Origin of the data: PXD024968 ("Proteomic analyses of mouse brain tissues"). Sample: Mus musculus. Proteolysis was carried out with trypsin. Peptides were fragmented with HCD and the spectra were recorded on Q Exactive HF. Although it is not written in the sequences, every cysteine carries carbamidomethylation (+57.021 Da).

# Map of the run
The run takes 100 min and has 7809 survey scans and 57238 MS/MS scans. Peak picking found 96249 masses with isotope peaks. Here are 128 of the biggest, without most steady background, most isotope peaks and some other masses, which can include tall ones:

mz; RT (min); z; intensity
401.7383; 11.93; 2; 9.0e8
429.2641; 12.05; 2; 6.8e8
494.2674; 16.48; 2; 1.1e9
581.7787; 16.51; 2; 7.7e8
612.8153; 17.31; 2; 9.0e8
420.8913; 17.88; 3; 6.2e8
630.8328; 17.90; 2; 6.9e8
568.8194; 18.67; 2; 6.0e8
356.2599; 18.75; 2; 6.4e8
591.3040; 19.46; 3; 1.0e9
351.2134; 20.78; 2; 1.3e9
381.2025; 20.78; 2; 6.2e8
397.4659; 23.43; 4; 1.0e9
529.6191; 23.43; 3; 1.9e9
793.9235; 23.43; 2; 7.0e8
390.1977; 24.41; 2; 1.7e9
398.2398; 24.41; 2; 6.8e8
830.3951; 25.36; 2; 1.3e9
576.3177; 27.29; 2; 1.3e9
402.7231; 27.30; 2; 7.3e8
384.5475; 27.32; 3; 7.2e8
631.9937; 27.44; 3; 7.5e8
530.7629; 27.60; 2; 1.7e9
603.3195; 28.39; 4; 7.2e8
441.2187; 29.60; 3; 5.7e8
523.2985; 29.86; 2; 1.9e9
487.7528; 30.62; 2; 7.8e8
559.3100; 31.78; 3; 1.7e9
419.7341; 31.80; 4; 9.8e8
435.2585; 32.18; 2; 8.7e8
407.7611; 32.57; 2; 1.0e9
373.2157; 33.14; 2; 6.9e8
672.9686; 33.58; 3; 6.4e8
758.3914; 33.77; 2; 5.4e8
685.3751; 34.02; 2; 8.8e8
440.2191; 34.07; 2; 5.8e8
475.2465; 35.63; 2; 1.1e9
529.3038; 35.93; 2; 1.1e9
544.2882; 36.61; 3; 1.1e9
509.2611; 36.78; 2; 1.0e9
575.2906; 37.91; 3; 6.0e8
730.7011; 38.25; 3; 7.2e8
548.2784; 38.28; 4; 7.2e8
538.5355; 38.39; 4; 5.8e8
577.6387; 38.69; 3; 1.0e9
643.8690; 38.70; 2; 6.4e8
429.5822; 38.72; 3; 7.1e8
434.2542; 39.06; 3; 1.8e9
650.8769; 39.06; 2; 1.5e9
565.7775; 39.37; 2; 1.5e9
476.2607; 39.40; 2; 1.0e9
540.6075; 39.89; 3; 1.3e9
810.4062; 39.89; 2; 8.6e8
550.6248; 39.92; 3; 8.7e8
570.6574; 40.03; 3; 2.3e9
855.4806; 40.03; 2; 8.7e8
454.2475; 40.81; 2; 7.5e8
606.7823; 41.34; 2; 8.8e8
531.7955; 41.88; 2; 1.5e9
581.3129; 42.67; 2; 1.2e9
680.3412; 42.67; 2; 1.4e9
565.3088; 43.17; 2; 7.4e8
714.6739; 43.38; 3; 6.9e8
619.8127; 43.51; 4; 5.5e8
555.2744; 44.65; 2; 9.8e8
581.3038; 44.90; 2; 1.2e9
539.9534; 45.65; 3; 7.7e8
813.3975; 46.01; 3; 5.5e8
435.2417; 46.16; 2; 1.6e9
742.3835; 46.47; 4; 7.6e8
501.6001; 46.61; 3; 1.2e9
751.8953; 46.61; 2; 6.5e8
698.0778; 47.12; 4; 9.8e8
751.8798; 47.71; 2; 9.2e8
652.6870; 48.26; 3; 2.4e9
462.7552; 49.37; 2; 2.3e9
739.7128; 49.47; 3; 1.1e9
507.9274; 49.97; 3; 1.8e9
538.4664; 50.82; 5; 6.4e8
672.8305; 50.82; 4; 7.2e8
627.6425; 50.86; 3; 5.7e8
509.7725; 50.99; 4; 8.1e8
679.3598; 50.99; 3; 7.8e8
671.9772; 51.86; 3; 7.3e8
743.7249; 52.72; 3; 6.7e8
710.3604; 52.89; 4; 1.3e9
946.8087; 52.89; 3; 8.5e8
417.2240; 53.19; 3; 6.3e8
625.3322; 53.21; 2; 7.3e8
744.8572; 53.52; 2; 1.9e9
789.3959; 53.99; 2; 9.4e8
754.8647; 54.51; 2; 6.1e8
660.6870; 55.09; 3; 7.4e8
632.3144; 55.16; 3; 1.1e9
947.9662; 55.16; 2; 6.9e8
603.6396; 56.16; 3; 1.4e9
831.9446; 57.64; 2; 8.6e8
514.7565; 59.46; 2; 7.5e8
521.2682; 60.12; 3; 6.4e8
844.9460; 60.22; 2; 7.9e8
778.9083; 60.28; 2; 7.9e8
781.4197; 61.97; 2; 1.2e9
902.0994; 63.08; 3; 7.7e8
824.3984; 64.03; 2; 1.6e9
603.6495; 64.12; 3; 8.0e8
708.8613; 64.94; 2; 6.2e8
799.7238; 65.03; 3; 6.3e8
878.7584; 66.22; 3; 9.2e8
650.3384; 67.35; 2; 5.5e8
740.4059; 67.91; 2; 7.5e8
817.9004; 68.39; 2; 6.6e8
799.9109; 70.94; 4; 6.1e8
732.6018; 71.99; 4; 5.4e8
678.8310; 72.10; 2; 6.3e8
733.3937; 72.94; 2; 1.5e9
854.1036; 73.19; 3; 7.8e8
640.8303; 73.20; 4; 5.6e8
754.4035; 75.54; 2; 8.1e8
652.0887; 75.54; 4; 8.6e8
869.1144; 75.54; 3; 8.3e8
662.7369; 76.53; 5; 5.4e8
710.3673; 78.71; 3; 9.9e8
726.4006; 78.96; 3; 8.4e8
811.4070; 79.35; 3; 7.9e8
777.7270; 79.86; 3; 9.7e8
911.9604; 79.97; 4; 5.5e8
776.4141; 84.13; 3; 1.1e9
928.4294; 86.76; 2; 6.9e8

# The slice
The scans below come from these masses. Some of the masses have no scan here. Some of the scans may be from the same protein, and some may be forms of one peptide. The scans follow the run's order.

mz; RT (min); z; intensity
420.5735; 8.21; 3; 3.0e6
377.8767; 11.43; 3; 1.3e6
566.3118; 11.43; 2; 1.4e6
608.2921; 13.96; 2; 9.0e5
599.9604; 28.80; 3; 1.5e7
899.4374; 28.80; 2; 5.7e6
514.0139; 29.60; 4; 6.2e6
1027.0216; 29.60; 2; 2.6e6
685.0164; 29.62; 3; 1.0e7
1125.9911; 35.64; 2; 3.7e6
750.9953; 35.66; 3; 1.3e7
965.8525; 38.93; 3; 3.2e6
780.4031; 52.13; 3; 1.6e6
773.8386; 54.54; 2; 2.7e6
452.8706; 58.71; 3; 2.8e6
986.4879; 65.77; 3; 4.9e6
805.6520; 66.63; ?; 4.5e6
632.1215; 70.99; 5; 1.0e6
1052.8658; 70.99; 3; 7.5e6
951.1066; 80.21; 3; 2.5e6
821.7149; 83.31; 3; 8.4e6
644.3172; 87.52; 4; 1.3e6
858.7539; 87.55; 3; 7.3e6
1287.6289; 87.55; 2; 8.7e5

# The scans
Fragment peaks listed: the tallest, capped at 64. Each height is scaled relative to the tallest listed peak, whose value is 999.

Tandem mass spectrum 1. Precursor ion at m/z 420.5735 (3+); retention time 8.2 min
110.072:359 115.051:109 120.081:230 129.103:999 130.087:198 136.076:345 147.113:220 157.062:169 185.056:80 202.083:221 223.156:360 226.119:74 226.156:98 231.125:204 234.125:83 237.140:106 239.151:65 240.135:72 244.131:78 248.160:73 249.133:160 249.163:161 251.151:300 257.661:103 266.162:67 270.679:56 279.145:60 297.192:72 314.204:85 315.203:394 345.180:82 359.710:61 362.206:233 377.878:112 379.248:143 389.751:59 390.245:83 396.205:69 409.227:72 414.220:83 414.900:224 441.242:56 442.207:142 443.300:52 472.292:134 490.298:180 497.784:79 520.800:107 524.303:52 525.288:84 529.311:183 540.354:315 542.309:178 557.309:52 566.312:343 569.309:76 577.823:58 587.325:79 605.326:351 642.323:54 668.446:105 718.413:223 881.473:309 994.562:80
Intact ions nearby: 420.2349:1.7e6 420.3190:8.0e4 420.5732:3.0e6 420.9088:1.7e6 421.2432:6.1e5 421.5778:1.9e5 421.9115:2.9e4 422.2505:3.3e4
Best hit: KHIYIDKNTK, probability 0.99
Source protein: Succinate--CoA ligase [ADP/GDP-forming] subunit alpha, mitochondrial (Suclg1, Q9WUM5)
Identified fragments: imm H at 110.07, y1-H2O at 129.10, y1-NH3 at 130.09, imm Y at 136.08, y1 at 147.11, internal HI-CO at 223.16, y4-NH3++ at 237.14, internal DK at 244.13, y2 at 248.16, b2-NH3 at 249.13, internal HI at 251.15, b2 at 266.16, y3-NH3 at 345.18, y6++ at 359.71, y3 at 362.21, y9+++ at 377.88, b3 at 379.25, p-NH3+++ at 414.90, y7++ at 441.24, y4-H2O at 472.29, y4 at 490.30, y8++ at 497.78, b4-H2O at 524.30, b4-NH3 at 525.29, b4 at 542.31, b9++ at 557.31, y9++ at 566.31, y5-H2O at 587.33, y5 at 605.33, y6 at 718.41, y7 at 881.47, y8 at 994.56
Probably co-isolated: SNNFQKPKPAK, 3+, precursor 420.23. Ions: b2 at 202.08, y3 at 315.20, y4 at 443.30, y5 at 540.35, y6 at 668.45

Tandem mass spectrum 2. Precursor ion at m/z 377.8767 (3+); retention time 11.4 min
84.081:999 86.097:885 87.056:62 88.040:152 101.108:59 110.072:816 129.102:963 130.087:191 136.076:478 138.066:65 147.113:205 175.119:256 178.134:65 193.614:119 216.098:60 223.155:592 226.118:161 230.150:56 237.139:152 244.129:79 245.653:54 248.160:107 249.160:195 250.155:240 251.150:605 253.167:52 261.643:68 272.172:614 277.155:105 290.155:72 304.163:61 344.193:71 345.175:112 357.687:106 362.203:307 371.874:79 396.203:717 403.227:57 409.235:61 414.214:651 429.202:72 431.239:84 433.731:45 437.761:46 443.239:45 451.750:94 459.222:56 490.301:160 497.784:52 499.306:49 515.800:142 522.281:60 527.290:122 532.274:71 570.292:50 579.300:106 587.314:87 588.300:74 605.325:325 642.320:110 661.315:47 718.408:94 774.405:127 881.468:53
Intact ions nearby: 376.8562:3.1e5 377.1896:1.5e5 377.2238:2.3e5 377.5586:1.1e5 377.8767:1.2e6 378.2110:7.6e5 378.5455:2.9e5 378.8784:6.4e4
Compared with scan 1, the neutral mass is about 128.09 Da lighter. The peaks in common include scan 1's y1, y2, y3, y4, y5, y6, y7 and y8++. Moved by the same mass: that scan's b3 to 251.15 (b2 here), b4 to 414.21 (b3 here).
Best hit: HIYIDKNTK, probability 0.99
Source protein: Succinate--CoA ligase [ADP/GDP-forming] subunit alpha, mitochondrial (Suclg1, Q9WUM5)
Identified fragments: imm K-NH3 at 84.08, imm L/I at 86.10, imm N at 87.06, imm D at 88.04, imm K at 101.11, imm H at 110.07, y1-H2O at 129.10, y1-NH3 at 130.09, imm Y at 136.08, y1 at 147.11, internal NT at 216.10, a2 at 223.16, y2-H2O at 230.15, y4-NH3++ at 237.14, internal DK at 244.13, y4++ at 245.65, y2 at 248.16, internal IY-CO at 249.16, b2 at 251.15, internal IY at 277.16, y3-H2O at 344.19, y3-NH3 at 345.18, y3 at 362.20, p-H2O+++ at 371.87, b3-H2O at 396.20, b3 at 414.21, b7-H2O++ at 433.73, internal DKNT at 459.22, y4 at 490.30, y8++ at 497.78, a4 at 499.31, b4 at 527.29, y5-H2O at 587.31, y5-NH3 at 588.30, y5 at 605.33, b5 at 642.32, y6 at 718.41, y7 at 881.47

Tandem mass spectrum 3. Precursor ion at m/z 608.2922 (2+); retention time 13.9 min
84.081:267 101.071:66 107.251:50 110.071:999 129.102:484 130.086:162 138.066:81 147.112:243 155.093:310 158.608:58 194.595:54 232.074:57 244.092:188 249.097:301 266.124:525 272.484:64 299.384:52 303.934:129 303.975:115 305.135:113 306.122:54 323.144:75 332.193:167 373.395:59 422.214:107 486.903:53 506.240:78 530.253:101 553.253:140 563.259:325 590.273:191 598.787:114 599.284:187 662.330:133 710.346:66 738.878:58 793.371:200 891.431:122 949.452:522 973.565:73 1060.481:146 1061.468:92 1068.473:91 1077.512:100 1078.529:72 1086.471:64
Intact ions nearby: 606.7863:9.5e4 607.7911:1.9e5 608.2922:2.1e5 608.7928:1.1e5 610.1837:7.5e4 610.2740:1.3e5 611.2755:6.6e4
Best hit: not identified

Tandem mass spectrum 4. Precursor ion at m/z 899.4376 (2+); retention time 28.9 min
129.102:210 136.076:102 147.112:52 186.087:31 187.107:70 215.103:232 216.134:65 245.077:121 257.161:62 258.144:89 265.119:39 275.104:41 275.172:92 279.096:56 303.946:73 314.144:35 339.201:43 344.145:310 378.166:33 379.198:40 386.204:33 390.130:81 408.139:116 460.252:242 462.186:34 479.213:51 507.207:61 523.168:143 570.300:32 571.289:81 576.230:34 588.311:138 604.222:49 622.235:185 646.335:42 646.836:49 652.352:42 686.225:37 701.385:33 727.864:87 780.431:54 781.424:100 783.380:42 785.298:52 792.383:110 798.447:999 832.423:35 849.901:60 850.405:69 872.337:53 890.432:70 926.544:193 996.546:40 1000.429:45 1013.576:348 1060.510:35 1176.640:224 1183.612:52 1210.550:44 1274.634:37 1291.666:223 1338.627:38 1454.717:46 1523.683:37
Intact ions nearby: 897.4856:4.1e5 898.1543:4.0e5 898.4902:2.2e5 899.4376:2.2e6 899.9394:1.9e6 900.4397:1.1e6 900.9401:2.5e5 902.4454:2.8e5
Best hit: VDEYDYSKPIQGQQK, probability 0.99
Source protein: Succinate dehydrogenase [ubiquinone] flavoprotein subunit, mitochondrial (Sdha, Q8K2B3)
Identified fragments: y1-H2O at 129.10, imm Y at 136.08, y1 at 147.11, internal QG at 186.09, a2 at 187.11, b2 at 215.10, internal SK at 216.13, internal DE at 245.08, y2-H2O at 257.16, y2-NH3 at 258.14, y2 at 275.17, internal YD at 279.10, internal QGQ at 314.14, internal PIQ at 339.20, b3 at 344.15, internal YSK at 379.20, y3-NH3 at 386.20, internal DEY-H2O at 390.13, internal DEY at 408.14, y4 at 460.25, a4 at 479.21, b4 at 507.21, internal DEYD at 523.17, y5-NH3 at 571.29, y5 at 588.31, b5-H2O at 604.22, b5 at 622.24, y11++ at 646.34, y11++ M+1 at 646.84, y6 at 701.39, y12++ at 727.86, y7-NH3 at 781.42, y13-H2O++ at 783.38, b6 at 785.30, y13++ at 792.38, y7 at 798.45, y14++ at 849.90, y14++ M+1 at 850.41, b7 at 872.34, p-H2O++ at 890.43, y8 at 926.54, y9-NH3 at 996.55, b8 at 1000.43, y9 at 1013.58, y10 at 1176.64, b10 at 1210.55, y11-NH3 at 1274.63, y11 at 1291.67, b11 at 1338.63, y12 at 1454.72, b13 at 1523.68

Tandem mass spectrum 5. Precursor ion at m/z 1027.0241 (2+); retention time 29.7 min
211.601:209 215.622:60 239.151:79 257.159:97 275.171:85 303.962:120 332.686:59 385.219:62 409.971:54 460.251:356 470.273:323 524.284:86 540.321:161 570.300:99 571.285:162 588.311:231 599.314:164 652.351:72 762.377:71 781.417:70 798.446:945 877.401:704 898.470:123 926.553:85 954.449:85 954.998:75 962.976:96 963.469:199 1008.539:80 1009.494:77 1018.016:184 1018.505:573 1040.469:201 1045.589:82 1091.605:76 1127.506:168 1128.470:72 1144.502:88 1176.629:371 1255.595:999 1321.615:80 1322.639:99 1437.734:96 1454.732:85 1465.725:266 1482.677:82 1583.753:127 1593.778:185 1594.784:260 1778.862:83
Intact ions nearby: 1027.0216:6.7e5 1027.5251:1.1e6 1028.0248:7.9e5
Against scan 4, the neutral mass is about 255.17 Da heavier. Recurring here: that scan's y2, y4, y5, y7, y8, y10 and y12. Moved by the same mass: scan 4's b2 to 470.27 (b4 here), b3 to 599.31 (b5 here), b4 to 762.38 (b6 here), b5 to 877.40 (b7 here), b6 to 1040.47 (b8 here).
Best hit: VRVDEYDYSKPIQGQQK, probability 0.99
Source protein: Succinate dehydrogenase [ubiquinone] flavoprotein subunit, mitochondrial (Sdha, Q8K2B3)
Identified fragments: b2-NH3 at 239.15, y2-H2O at 257.16, y2 at 275.17, y3-H2O at 385.22, y4 at 460.25, b4 at 470.27, internal PIQGQ at 524.28, y5-NH3 at 571.29, y5 at 588.31, b5 at 599.31, b6 at 762.38, y7-NH3 at 781.42, y7 at 798.45, b7 at 877.40, y8 at 926.55, p-H2O++ at 1018.02, p-NH3++ at 1018.51, b8 at 1040.47, b9 at 1127.51, y10 at 1176.63, b10 at 1255.60, a12 at 1437.73, y12 at 1454.73, b12 at 1465.73, y13 at 1583.75, b13 at 1593.78, b13 M+1 at 1594.78, b15 at 1778.86

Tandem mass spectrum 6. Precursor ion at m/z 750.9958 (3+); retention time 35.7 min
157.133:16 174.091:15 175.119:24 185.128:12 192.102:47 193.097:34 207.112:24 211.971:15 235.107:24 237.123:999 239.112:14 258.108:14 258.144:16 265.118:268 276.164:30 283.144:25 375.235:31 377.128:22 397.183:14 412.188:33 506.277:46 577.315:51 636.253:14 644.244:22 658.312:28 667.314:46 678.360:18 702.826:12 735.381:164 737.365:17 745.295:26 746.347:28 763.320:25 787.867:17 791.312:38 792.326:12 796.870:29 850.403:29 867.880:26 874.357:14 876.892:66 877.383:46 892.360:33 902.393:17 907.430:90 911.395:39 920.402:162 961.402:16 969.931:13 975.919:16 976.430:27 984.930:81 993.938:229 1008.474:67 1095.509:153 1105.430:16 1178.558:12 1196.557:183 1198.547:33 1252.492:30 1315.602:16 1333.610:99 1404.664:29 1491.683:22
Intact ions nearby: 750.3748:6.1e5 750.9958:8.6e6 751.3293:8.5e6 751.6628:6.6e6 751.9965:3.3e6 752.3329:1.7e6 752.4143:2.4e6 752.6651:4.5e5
Best hit: TYFSCTSAHTSTGDGTAMVTR, probability 0.99
Source protein: Succinate dehydrogenase [ubiquinone] flavoprotein subunit, mitochondrial (Sdha, Q8K2B3)
Identified fragments: y1 at 175.12, internal FS-CO at 207.11, internal FS at 235.11, a2 at 237.12, internal HT at 239.11, b2 at 265.12, y2 at 276.16, y3 at 375.24, internal TSAH at 397.18, b3 at 412.19, y4 at 506.28, y5 at 577.32, y13-H2O++ at 658.31, y13++ at 667.31, y6 at 678.36, y14++ at 702.83, y7 at 735.38, y15++ at 746.35, y16-H2O++ at 787.87, y16++ at 796.87, y8 at 850.40, y17-H2O++ at 867.88, y17++ at 876.89, y9 at 907.43, y18-H2O++ at 911.40, y18++ at 920.40, y19-H2O++ at 984.93, y19++ at 993.94, y10 at 1008.47, y11 at 1095.51, y12-H2O at 1178.56, y12 at 1196.56, y13-H2O at 1315.60, y13 at 1333.61, y14 at 1404.66, y15 at 1491.68

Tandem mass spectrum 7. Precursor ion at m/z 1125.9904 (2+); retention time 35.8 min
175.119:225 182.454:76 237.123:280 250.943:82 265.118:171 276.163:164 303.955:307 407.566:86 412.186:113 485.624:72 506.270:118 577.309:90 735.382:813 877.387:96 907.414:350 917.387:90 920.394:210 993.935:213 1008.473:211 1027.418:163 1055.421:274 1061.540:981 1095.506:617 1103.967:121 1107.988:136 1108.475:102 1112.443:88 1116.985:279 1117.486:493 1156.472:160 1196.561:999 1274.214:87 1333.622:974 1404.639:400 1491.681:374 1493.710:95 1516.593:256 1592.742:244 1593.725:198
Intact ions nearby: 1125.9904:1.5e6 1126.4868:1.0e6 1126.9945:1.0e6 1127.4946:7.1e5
The same neutral mass as scan 6, at another charge and at about the same time. The peaks in common include that scan's y10, y11, y12, y13, y14, y15, y18++ and y19++.
Best hit: TYFSCTSAHTSTGDGTAMVTR, probability 0.99
Source protein: Succinate dehydrogenase [ubiquinone] flavoprotein subunit, mitochondrial (Sdha, Q8K2B3)
Identified fragments: y1 at 175.12, a2 at 237.12, b2 at 265.12, y2 at 276.16, b3 at 412.19, y4 at 506.27, y5 at 577.31, y7 at 735.38, y9 at 907.41, y18++ at 920.39, y19++ at 993.94, y10 at 1008.47, b9 at 1055.42, y11 at 1095.51, p-H2O++ at 1116.99, p-NH3++ at 1117.49, b10 at 1156.47, y12 at 1196.56, y13 at 1333.62, y14 at 1404.64, y15 at 1491.68, b14 at 1516.59, y16 at 1592.74

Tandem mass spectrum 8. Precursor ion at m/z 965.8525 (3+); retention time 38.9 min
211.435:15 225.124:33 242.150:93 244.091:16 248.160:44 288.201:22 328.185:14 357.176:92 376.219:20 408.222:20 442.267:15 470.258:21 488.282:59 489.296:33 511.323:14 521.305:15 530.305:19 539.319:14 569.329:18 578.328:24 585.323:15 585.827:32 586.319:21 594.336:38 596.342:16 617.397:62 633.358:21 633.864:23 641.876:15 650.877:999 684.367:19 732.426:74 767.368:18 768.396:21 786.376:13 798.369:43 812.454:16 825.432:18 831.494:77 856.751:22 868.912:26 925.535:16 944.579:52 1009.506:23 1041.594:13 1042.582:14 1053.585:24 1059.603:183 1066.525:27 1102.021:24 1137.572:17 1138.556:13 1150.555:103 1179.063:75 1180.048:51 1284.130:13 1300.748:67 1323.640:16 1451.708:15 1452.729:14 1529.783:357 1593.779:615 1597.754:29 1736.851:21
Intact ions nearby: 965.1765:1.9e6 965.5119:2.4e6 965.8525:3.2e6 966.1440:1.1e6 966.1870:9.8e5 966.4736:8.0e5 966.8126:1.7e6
Best hit: unknown

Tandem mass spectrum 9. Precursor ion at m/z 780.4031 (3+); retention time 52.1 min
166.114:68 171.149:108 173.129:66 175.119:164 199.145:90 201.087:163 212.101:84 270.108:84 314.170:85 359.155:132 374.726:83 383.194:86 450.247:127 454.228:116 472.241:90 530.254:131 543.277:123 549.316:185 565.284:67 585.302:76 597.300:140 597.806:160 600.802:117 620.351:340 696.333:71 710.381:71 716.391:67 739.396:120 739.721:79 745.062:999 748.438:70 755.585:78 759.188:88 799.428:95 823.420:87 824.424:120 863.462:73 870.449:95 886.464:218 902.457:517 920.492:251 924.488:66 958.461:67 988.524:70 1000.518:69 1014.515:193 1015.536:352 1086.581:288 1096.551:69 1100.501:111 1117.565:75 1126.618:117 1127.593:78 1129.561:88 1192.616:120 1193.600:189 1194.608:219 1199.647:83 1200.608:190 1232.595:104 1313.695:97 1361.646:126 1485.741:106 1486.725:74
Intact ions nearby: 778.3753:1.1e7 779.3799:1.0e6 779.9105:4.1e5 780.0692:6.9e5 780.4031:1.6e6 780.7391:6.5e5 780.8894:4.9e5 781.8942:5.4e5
Best hit: none found

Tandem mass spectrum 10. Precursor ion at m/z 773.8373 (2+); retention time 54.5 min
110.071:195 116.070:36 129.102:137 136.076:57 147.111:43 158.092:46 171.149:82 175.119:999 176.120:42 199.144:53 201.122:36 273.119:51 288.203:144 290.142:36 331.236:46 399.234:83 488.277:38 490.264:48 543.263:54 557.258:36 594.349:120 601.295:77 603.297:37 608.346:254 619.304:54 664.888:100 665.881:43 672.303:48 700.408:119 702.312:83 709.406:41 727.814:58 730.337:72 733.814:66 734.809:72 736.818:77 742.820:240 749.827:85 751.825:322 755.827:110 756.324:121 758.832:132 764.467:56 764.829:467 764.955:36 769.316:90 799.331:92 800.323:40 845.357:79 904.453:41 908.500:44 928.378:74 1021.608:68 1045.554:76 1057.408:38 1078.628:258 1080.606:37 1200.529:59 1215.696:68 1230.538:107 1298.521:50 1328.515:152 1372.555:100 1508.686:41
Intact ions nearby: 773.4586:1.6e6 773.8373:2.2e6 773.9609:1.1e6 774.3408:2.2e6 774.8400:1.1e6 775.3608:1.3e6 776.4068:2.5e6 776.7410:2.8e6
Best hit: IGIFSENEEVTDR with a calcium ion in place of two protons (+37.947 Da) (unlocalised), probability 0.40
Source protein: Sarcoplasmic/endoplasmic reticulum calcium ATPase 1 (Atp2a1, Q8R429), if the peptide is right
Identified fragments: y1-NH3 at 158.09, y1 at 175.12, y1 M+1 at 176.12, y2-NH3 at 273.12, y2 at 290.14, y4 at 490.26, y5-H2O at 601.30, y5 at 619.30, y6-H2O at 730.34, p-H2O++ at 764.83, b7 at 799.33, y7-NH3 at 845.36, b8 at 928.38, b9 at 1057.41, b12 at 1372.56

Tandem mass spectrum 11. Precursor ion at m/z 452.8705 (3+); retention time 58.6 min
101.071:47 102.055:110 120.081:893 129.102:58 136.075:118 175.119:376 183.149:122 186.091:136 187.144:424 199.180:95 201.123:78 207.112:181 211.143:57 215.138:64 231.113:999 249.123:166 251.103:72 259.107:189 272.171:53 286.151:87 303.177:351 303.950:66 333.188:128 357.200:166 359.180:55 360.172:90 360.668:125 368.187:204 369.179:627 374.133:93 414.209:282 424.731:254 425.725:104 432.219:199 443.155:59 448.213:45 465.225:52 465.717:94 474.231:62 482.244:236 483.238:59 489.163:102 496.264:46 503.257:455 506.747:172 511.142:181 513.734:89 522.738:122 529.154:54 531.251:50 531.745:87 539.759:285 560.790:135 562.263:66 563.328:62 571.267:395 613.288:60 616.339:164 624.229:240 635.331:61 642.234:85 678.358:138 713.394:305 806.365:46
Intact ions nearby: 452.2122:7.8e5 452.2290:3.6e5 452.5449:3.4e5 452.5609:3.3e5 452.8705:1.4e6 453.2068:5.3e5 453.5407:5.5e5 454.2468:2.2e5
Best hit: unknown

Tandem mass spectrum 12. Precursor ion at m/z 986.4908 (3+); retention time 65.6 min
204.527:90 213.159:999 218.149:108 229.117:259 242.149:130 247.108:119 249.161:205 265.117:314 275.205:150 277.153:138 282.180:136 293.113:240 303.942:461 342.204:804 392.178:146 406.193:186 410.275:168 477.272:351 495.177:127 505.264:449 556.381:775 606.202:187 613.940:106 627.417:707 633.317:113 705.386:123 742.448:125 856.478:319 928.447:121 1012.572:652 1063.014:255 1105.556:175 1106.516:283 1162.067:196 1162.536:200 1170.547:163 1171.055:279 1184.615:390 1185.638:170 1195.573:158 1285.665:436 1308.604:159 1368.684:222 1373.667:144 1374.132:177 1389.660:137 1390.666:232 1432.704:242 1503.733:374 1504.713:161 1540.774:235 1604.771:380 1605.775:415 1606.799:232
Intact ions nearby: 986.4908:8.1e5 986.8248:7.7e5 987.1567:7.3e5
Best hit: IVEYLQSYDEITAM[Oxidation]TGDGVNDAPALKK, probability 0.99
Source protein: Sarcoplasmic/endoplasmic reticulum calcium ATPase 1 (Atp2a1, Q8R429)
Identified fragments: b2 at 213.16, internal VE at 229.12, internal LQ at 242.15, internal EY-CO at 265.12, y2 at 275.21, internal YL at 277.15, internal PAL at 282.18, internal EY at 293.11, b3 at 342.20, internal VEY at 392.18, internal EYL at 406.19, internal PALK at 410.28, b4 at 505.26, y5 at 556.38, y6 at 627.42, y7 at 742.45, y8 at 856.48, y10 at 1012.57, y20++ at 1063.01, y21++ at 1106.52, y22++ at 1170.55, y22++ M+1 at 1171.06, y12 at 1184.62, y13 at 1285.67, y24++ at 1308.60, y14 at 1432.70, y15 at 1503.73, y16 at 1604.77, y16 M+1 at 1605.78

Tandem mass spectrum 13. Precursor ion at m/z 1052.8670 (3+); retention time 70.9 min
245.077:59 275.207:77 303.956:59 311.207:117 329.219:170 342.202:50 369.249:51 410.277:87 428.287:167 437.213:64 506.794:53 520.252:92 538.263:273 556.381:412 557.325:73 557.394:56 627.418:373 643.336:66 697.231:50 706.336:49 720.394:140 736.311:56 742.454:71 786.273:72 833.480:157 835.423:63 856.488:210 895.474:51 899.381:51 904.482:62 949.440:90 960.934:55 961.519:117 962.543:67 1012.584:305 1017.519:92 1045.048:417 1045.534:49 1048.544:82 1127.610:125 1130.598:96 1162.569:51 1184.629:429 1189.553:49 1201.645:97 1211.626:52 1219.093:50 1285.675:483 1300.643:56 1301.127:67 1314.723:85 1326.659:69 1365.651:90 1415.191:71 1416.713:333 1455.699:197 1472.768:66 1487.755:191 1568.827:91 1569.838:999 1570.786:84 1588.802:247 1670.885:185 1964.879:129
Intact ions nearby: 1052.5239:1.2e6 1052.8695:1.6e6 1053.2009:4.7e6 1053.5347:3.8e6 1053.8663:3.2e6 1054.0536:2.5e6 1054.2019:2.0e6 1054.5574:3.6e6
Against scan 12, the neutral mass is about 199.13 Da heavier. The peaks in common include scan 12's y2, y5, y6, y7, y8, y10, y12 and y13. Shifted by that mass, divided by the ion's charge: that scan's y20++ to 1162.57 (y22++ here).
Best hit: SKIVEYLQSYDEITAMTGDGVNDAPALKK, probability 0.99
Source protein: Sarcoplasmic/endoplasmic reticulum calcium ATPase 1 (Atp2a1, Q8R429)
Identified fragments: internal DE at 245.08, y2 at 275.21, b3-H2O at 311.21, b3 at 329.22, internal IVE at 342.20, b4-H2O at 410.28, b4 at 428.29, y10++ at 506.79, y5 at 556.38, b5 at 557.33, y6 at 627.42, y13++ at 643.34, b6 at 720.39, y7 at 742.45, b7 at 833.48, b14++ at 835.42, y8 at 856.49, y10 at 1012.58, y11 at 1127.61, y22++ at 1162.57, y12 at 1184.63, b10 at 1211.63, y23++ at 1219.09, y13 at 1285.68, y24++ at 1300.64, b11 at 1326.66, y14 at 1416.71, b12 at 1455.70, y15 at 1487.76, y16-H2O at 1570.79, y16 at 1588.80

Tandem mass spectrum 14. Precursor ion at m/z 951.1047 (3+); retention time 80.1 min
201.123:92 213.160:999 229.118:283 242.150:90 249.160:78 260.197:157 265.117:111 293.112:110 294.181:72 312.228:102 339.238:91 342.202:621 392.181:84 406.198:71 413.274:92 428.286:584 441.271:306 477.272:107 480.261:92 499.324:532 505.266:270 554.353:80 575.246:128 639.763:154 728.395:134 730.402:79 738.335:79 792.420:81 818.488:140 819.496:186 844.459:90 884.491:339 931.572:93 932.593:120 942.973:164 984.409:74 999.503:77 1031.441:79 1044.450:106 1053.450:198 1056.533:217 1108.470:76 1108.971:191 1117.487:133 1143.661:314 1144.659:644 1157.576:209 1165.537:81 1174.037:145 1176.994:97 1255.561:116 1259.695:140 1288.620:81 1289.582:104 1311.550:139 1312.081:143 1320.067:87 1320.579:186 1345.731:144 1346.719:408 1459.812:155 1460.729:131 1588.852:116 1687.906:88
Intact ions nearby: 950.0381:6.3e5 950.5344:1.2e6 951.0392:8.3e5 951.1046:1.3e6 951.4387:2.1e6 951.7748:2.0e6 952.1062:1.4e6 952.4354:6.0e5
Relative to scan 12, the neutral mass is about 106.16 Da lighter. The peaks in common include scan 12's b2, b3 and b4. Shifted by that mass, divided by the ion's charge: scan 12's y21++ to 1053.45 (y20++ here), y22++ to 1117.49 (y21++ here).
Best hit: IVEYLQSYDEITAMTGDGVNDAPALK plus a calcium ion in place of two protons (+37.947 Da), site not determined, probability 0.90
Source protein: Sarcoplasmic/endoplasmic reticulum calcium ATPase 1 (Atp2a1, Q8R429)
Identified fragments: internal VE-CO at 201.12, b2 at 213.16, internal VE at 229.12, internal LQ at 242.15, y2 at 260.20, internal EY-CO at 265.12, internal EY at 293.11, b3 at 342.20, internal VEY at 392.18, internal EYL at 406.20, y4 at 428.29, a4 at 477.27, y5 at 499.32, b4 at 505.27, y7 at 728.40, y9 at 884.49, y10 at 999.50, y20-H2O++ at 1044.45, y20++ at 1053.45, y11 at 1056.53, y21-H2O++ at 1108.47, y21-NH3++ at 1108.97, y21++ at 1117.49, y12 at 1157.58, y22++ at 1174.04, y23++ at 1255.56, y13 at 1288.62, y24-NH3++ at 1311.55, y24++ at 1320.07, y24++ M+1 at 1320.58

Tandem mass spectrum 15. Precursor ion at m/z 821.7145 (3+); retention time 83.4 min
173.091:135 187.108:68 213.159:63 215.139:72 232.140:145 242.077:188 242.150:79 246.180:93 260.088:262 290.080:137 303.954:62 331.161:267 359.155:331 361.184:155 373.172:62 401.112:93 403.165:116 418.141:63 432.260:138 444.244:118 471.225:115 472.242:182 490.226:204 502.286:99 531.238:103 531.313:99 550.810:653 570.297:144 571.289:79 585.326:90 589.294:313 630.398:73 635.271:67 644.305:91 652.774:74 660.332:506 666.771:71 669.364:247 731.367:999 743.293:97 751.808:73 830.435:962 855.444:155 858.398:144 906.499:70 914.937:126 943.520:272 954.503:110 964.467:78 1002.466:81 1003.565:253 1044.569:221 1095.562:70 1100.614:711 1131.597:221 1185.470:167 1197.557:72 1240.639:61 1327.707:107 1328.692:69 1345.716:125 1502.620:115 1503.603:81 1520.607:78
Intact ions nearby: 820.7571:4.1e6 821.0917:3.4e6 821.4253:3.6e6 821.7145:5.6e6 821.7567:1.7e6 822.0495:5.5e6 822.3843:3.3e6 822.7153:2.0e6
Best hit: TASEM[Oxidation]VLADDNFSTIVAAVEEGR, carrying a sodium ion in place of a proton (+21.982 Da) at an undetermined site, probability 0.90
Source protein: Sarcoplasmic/endoplasmic reticulum calcium ATPase 1 (Atp2a1, Q8R429) (or a close relative)
Identified fragments: b2 at 173.09, internal VL at 213.16, internal TI at 215.14, y2 at 232.14, internal VAA at 242.15, y3 at 361.18, y4 at 490.23, y5-H2O at 571.29, y5 at 589.29, b6 at 635.27, y6 at 660.33, y7 at 731.37, y8 at 830.44, y16++ at 858.40, y17++ at 914.94, y9 at 943.52, y18++ at 964.47, y10 at 1044.57, y11 at 1131.60, b11 at 1185.47, b14-H2O at 1502.62, b14-NH3 at 1503.60, b14 at 1520.61

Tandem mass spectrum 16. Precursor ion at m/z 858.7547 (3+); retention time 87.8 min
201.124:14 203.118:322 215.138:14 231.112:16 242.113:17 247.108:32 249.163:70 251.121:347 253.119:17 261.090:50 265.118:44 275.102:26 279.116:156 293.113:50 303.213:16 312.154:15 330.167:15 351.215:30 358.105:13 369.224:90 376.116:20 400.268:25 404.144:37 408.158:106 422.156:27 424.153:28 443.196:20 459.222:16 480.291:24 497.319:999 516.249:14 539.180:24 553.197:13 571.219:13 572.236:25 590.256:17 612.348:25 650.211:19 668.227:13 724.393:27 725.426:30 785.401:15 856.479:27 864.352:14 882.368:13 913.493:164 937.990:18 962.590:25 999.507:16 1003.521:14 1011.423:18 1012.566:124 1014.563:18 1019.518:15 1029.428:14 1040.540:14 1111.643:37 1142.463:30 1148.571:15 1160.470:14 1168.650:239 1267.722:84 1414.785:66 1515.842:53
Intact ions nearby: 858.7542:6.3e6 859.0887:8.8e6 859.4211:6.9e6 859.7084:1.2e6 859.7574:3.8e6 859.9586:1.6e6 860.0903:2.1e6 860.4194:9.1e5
Best hit: FMEYEMDLTFVGVVGMLDPPRK, probability 0.99
Source protein: Sarcoplasmic/endoplasmic reticulum calcium ATPase 1 (Atp2a1, Q8R429)
Identified fragments: internal LT at 215.14, y4++ at 249.16, a2 at 251.12, internal ME at 261.09, internal EY-CO at 265.12, internal EY-H2O at 275.10, b2 at 279.12, internal EY at 293.11, y2 at 303.21, internal DLT-H2O at 312.15, internal DLT at 330.17, internal PPR at 351.22, internal EMD-H2O at 358.11, internal EMD at 376.12, y3 at 400.27, internal EYE-H2O at 404.14, b3 at 408.16, internal EYE at 422.16, internal MEY at 424.15, y4-NH3 at 480.29, y4 at 497.32, internal YEMD at 539.18, internal MEYE at 553.20, b4 at 571.22, y5 at 612.35, y6 at 725.43, y7 at 856.48, y8 at 913.49, y17++ at 937.99, y9 at 1012.57, y10 at 1111.64, b9-H2O at 1142.46, y20++ at 1148.57, b9 at 1160.47, y11 at 1168.65, y12 at 1267.72, y13 at 1414.79, y14 at 1515.84

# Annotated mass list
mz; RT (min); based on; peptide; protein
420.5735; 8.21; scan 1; KHIYIDKNTK; Suclg1
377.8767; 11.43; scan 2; HIYIDKNTK; Suclg1
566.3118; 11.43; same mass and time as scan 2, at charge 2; HIYIDKNTK; Suclg1
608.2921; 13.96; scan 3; not assigned; -
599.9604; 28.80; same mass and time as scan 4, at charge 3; VDEYDYSKPIQGQQK; Sdha
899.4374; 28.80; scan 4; VDEYDYSKPIQGQQK; Sdha
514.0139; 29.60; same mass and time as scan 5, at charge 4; VRVDEYDYSKPIQGQQK; Sdha
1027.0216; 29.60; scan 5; VRVDEYDYSKPIQGQQK; Sdha
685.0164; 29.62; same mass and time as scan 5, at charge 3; VRVDEYDYSKPIQGQQK; Sdha
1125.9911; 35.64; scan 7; TYFSCTSAHTSTGDGTAMVTR; Sdha
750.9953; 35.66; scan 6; TYFSCTSAHTSTGDGTAMVTR; Sdha
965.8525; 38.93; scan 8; not assigned; -
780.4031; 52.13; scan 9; not assigned; -
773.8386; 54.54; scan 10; IGIFSENEEVTDR + a calcium ion in place of two protons (+37.947 Da) (site open) (only a guess); Atp2a1, if the peptide is right
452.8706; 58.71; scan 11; not assigned; -
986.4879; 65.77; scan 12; IVEYLQSYDEITAM[Oxidation]TGDGVNDAPALKK; Atp2a1
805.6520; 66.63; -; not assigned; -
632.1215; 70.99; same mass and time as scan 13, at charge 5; SKIVEYLQSYDEITAMTGDGVNDAPALKK; Atp2a1
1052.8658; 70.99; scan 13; SKIVEYLQSYDEITAMTGDGVNDAPALKK; Atp2a1
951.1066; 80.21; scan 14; IVEYLQSYDEITAMTGDGVNDAPALK + a calcium ion in place of two protons (+37.947 Da) (site open); Atp2a1
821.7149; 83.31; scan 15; TASEM[Oxidation]VLADDNFSTIVAAVEEGR, carrying a sodium ion in place of a proton (+21.982 Da) at an undetermined site; Atp2a1 (or a close relative)
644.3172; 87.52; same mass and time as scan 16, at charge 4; FMEYEMDLTFVGVVGMLDPPRK; Atp2a1
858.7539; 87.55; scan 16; FMEYEMDLTFVGVVGMLDPPRK; Atp2a1
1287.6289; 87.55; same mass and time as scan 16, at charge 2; FMEYEMDLTFVGVVGMLDPPRK; Atp2a1

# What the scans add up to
- Scans 1 and 2: 2 peptides of Succinate--CoA ligase [ADP/GDP-forming] subunit alpha, mitochondrial (Suclg1, Q9WUM5). These scans cover residues 48-57 of its 346 residues.
- Scans 4, 5, 6 and 7: 3 peptides of Succinate dehydrogenase [ubiquinone] flavoprotein subunit, mitochondrial (Sdha, Q8K2B3). These scans cover residues 262-282 and 599-615 of its 664 residues.
- Scans 12, 13, 14, 15 and 16: 5 peptides of Sarcoplasmic/endoplasmic reticulum calcium ATPase 1 (Atp2a1, Q8R429). These scans cover residues 584-605, 685-713 and 729-751 of its 994 residues. 1 of the peptides could also come from a close relative. Scan 10 may belong here too.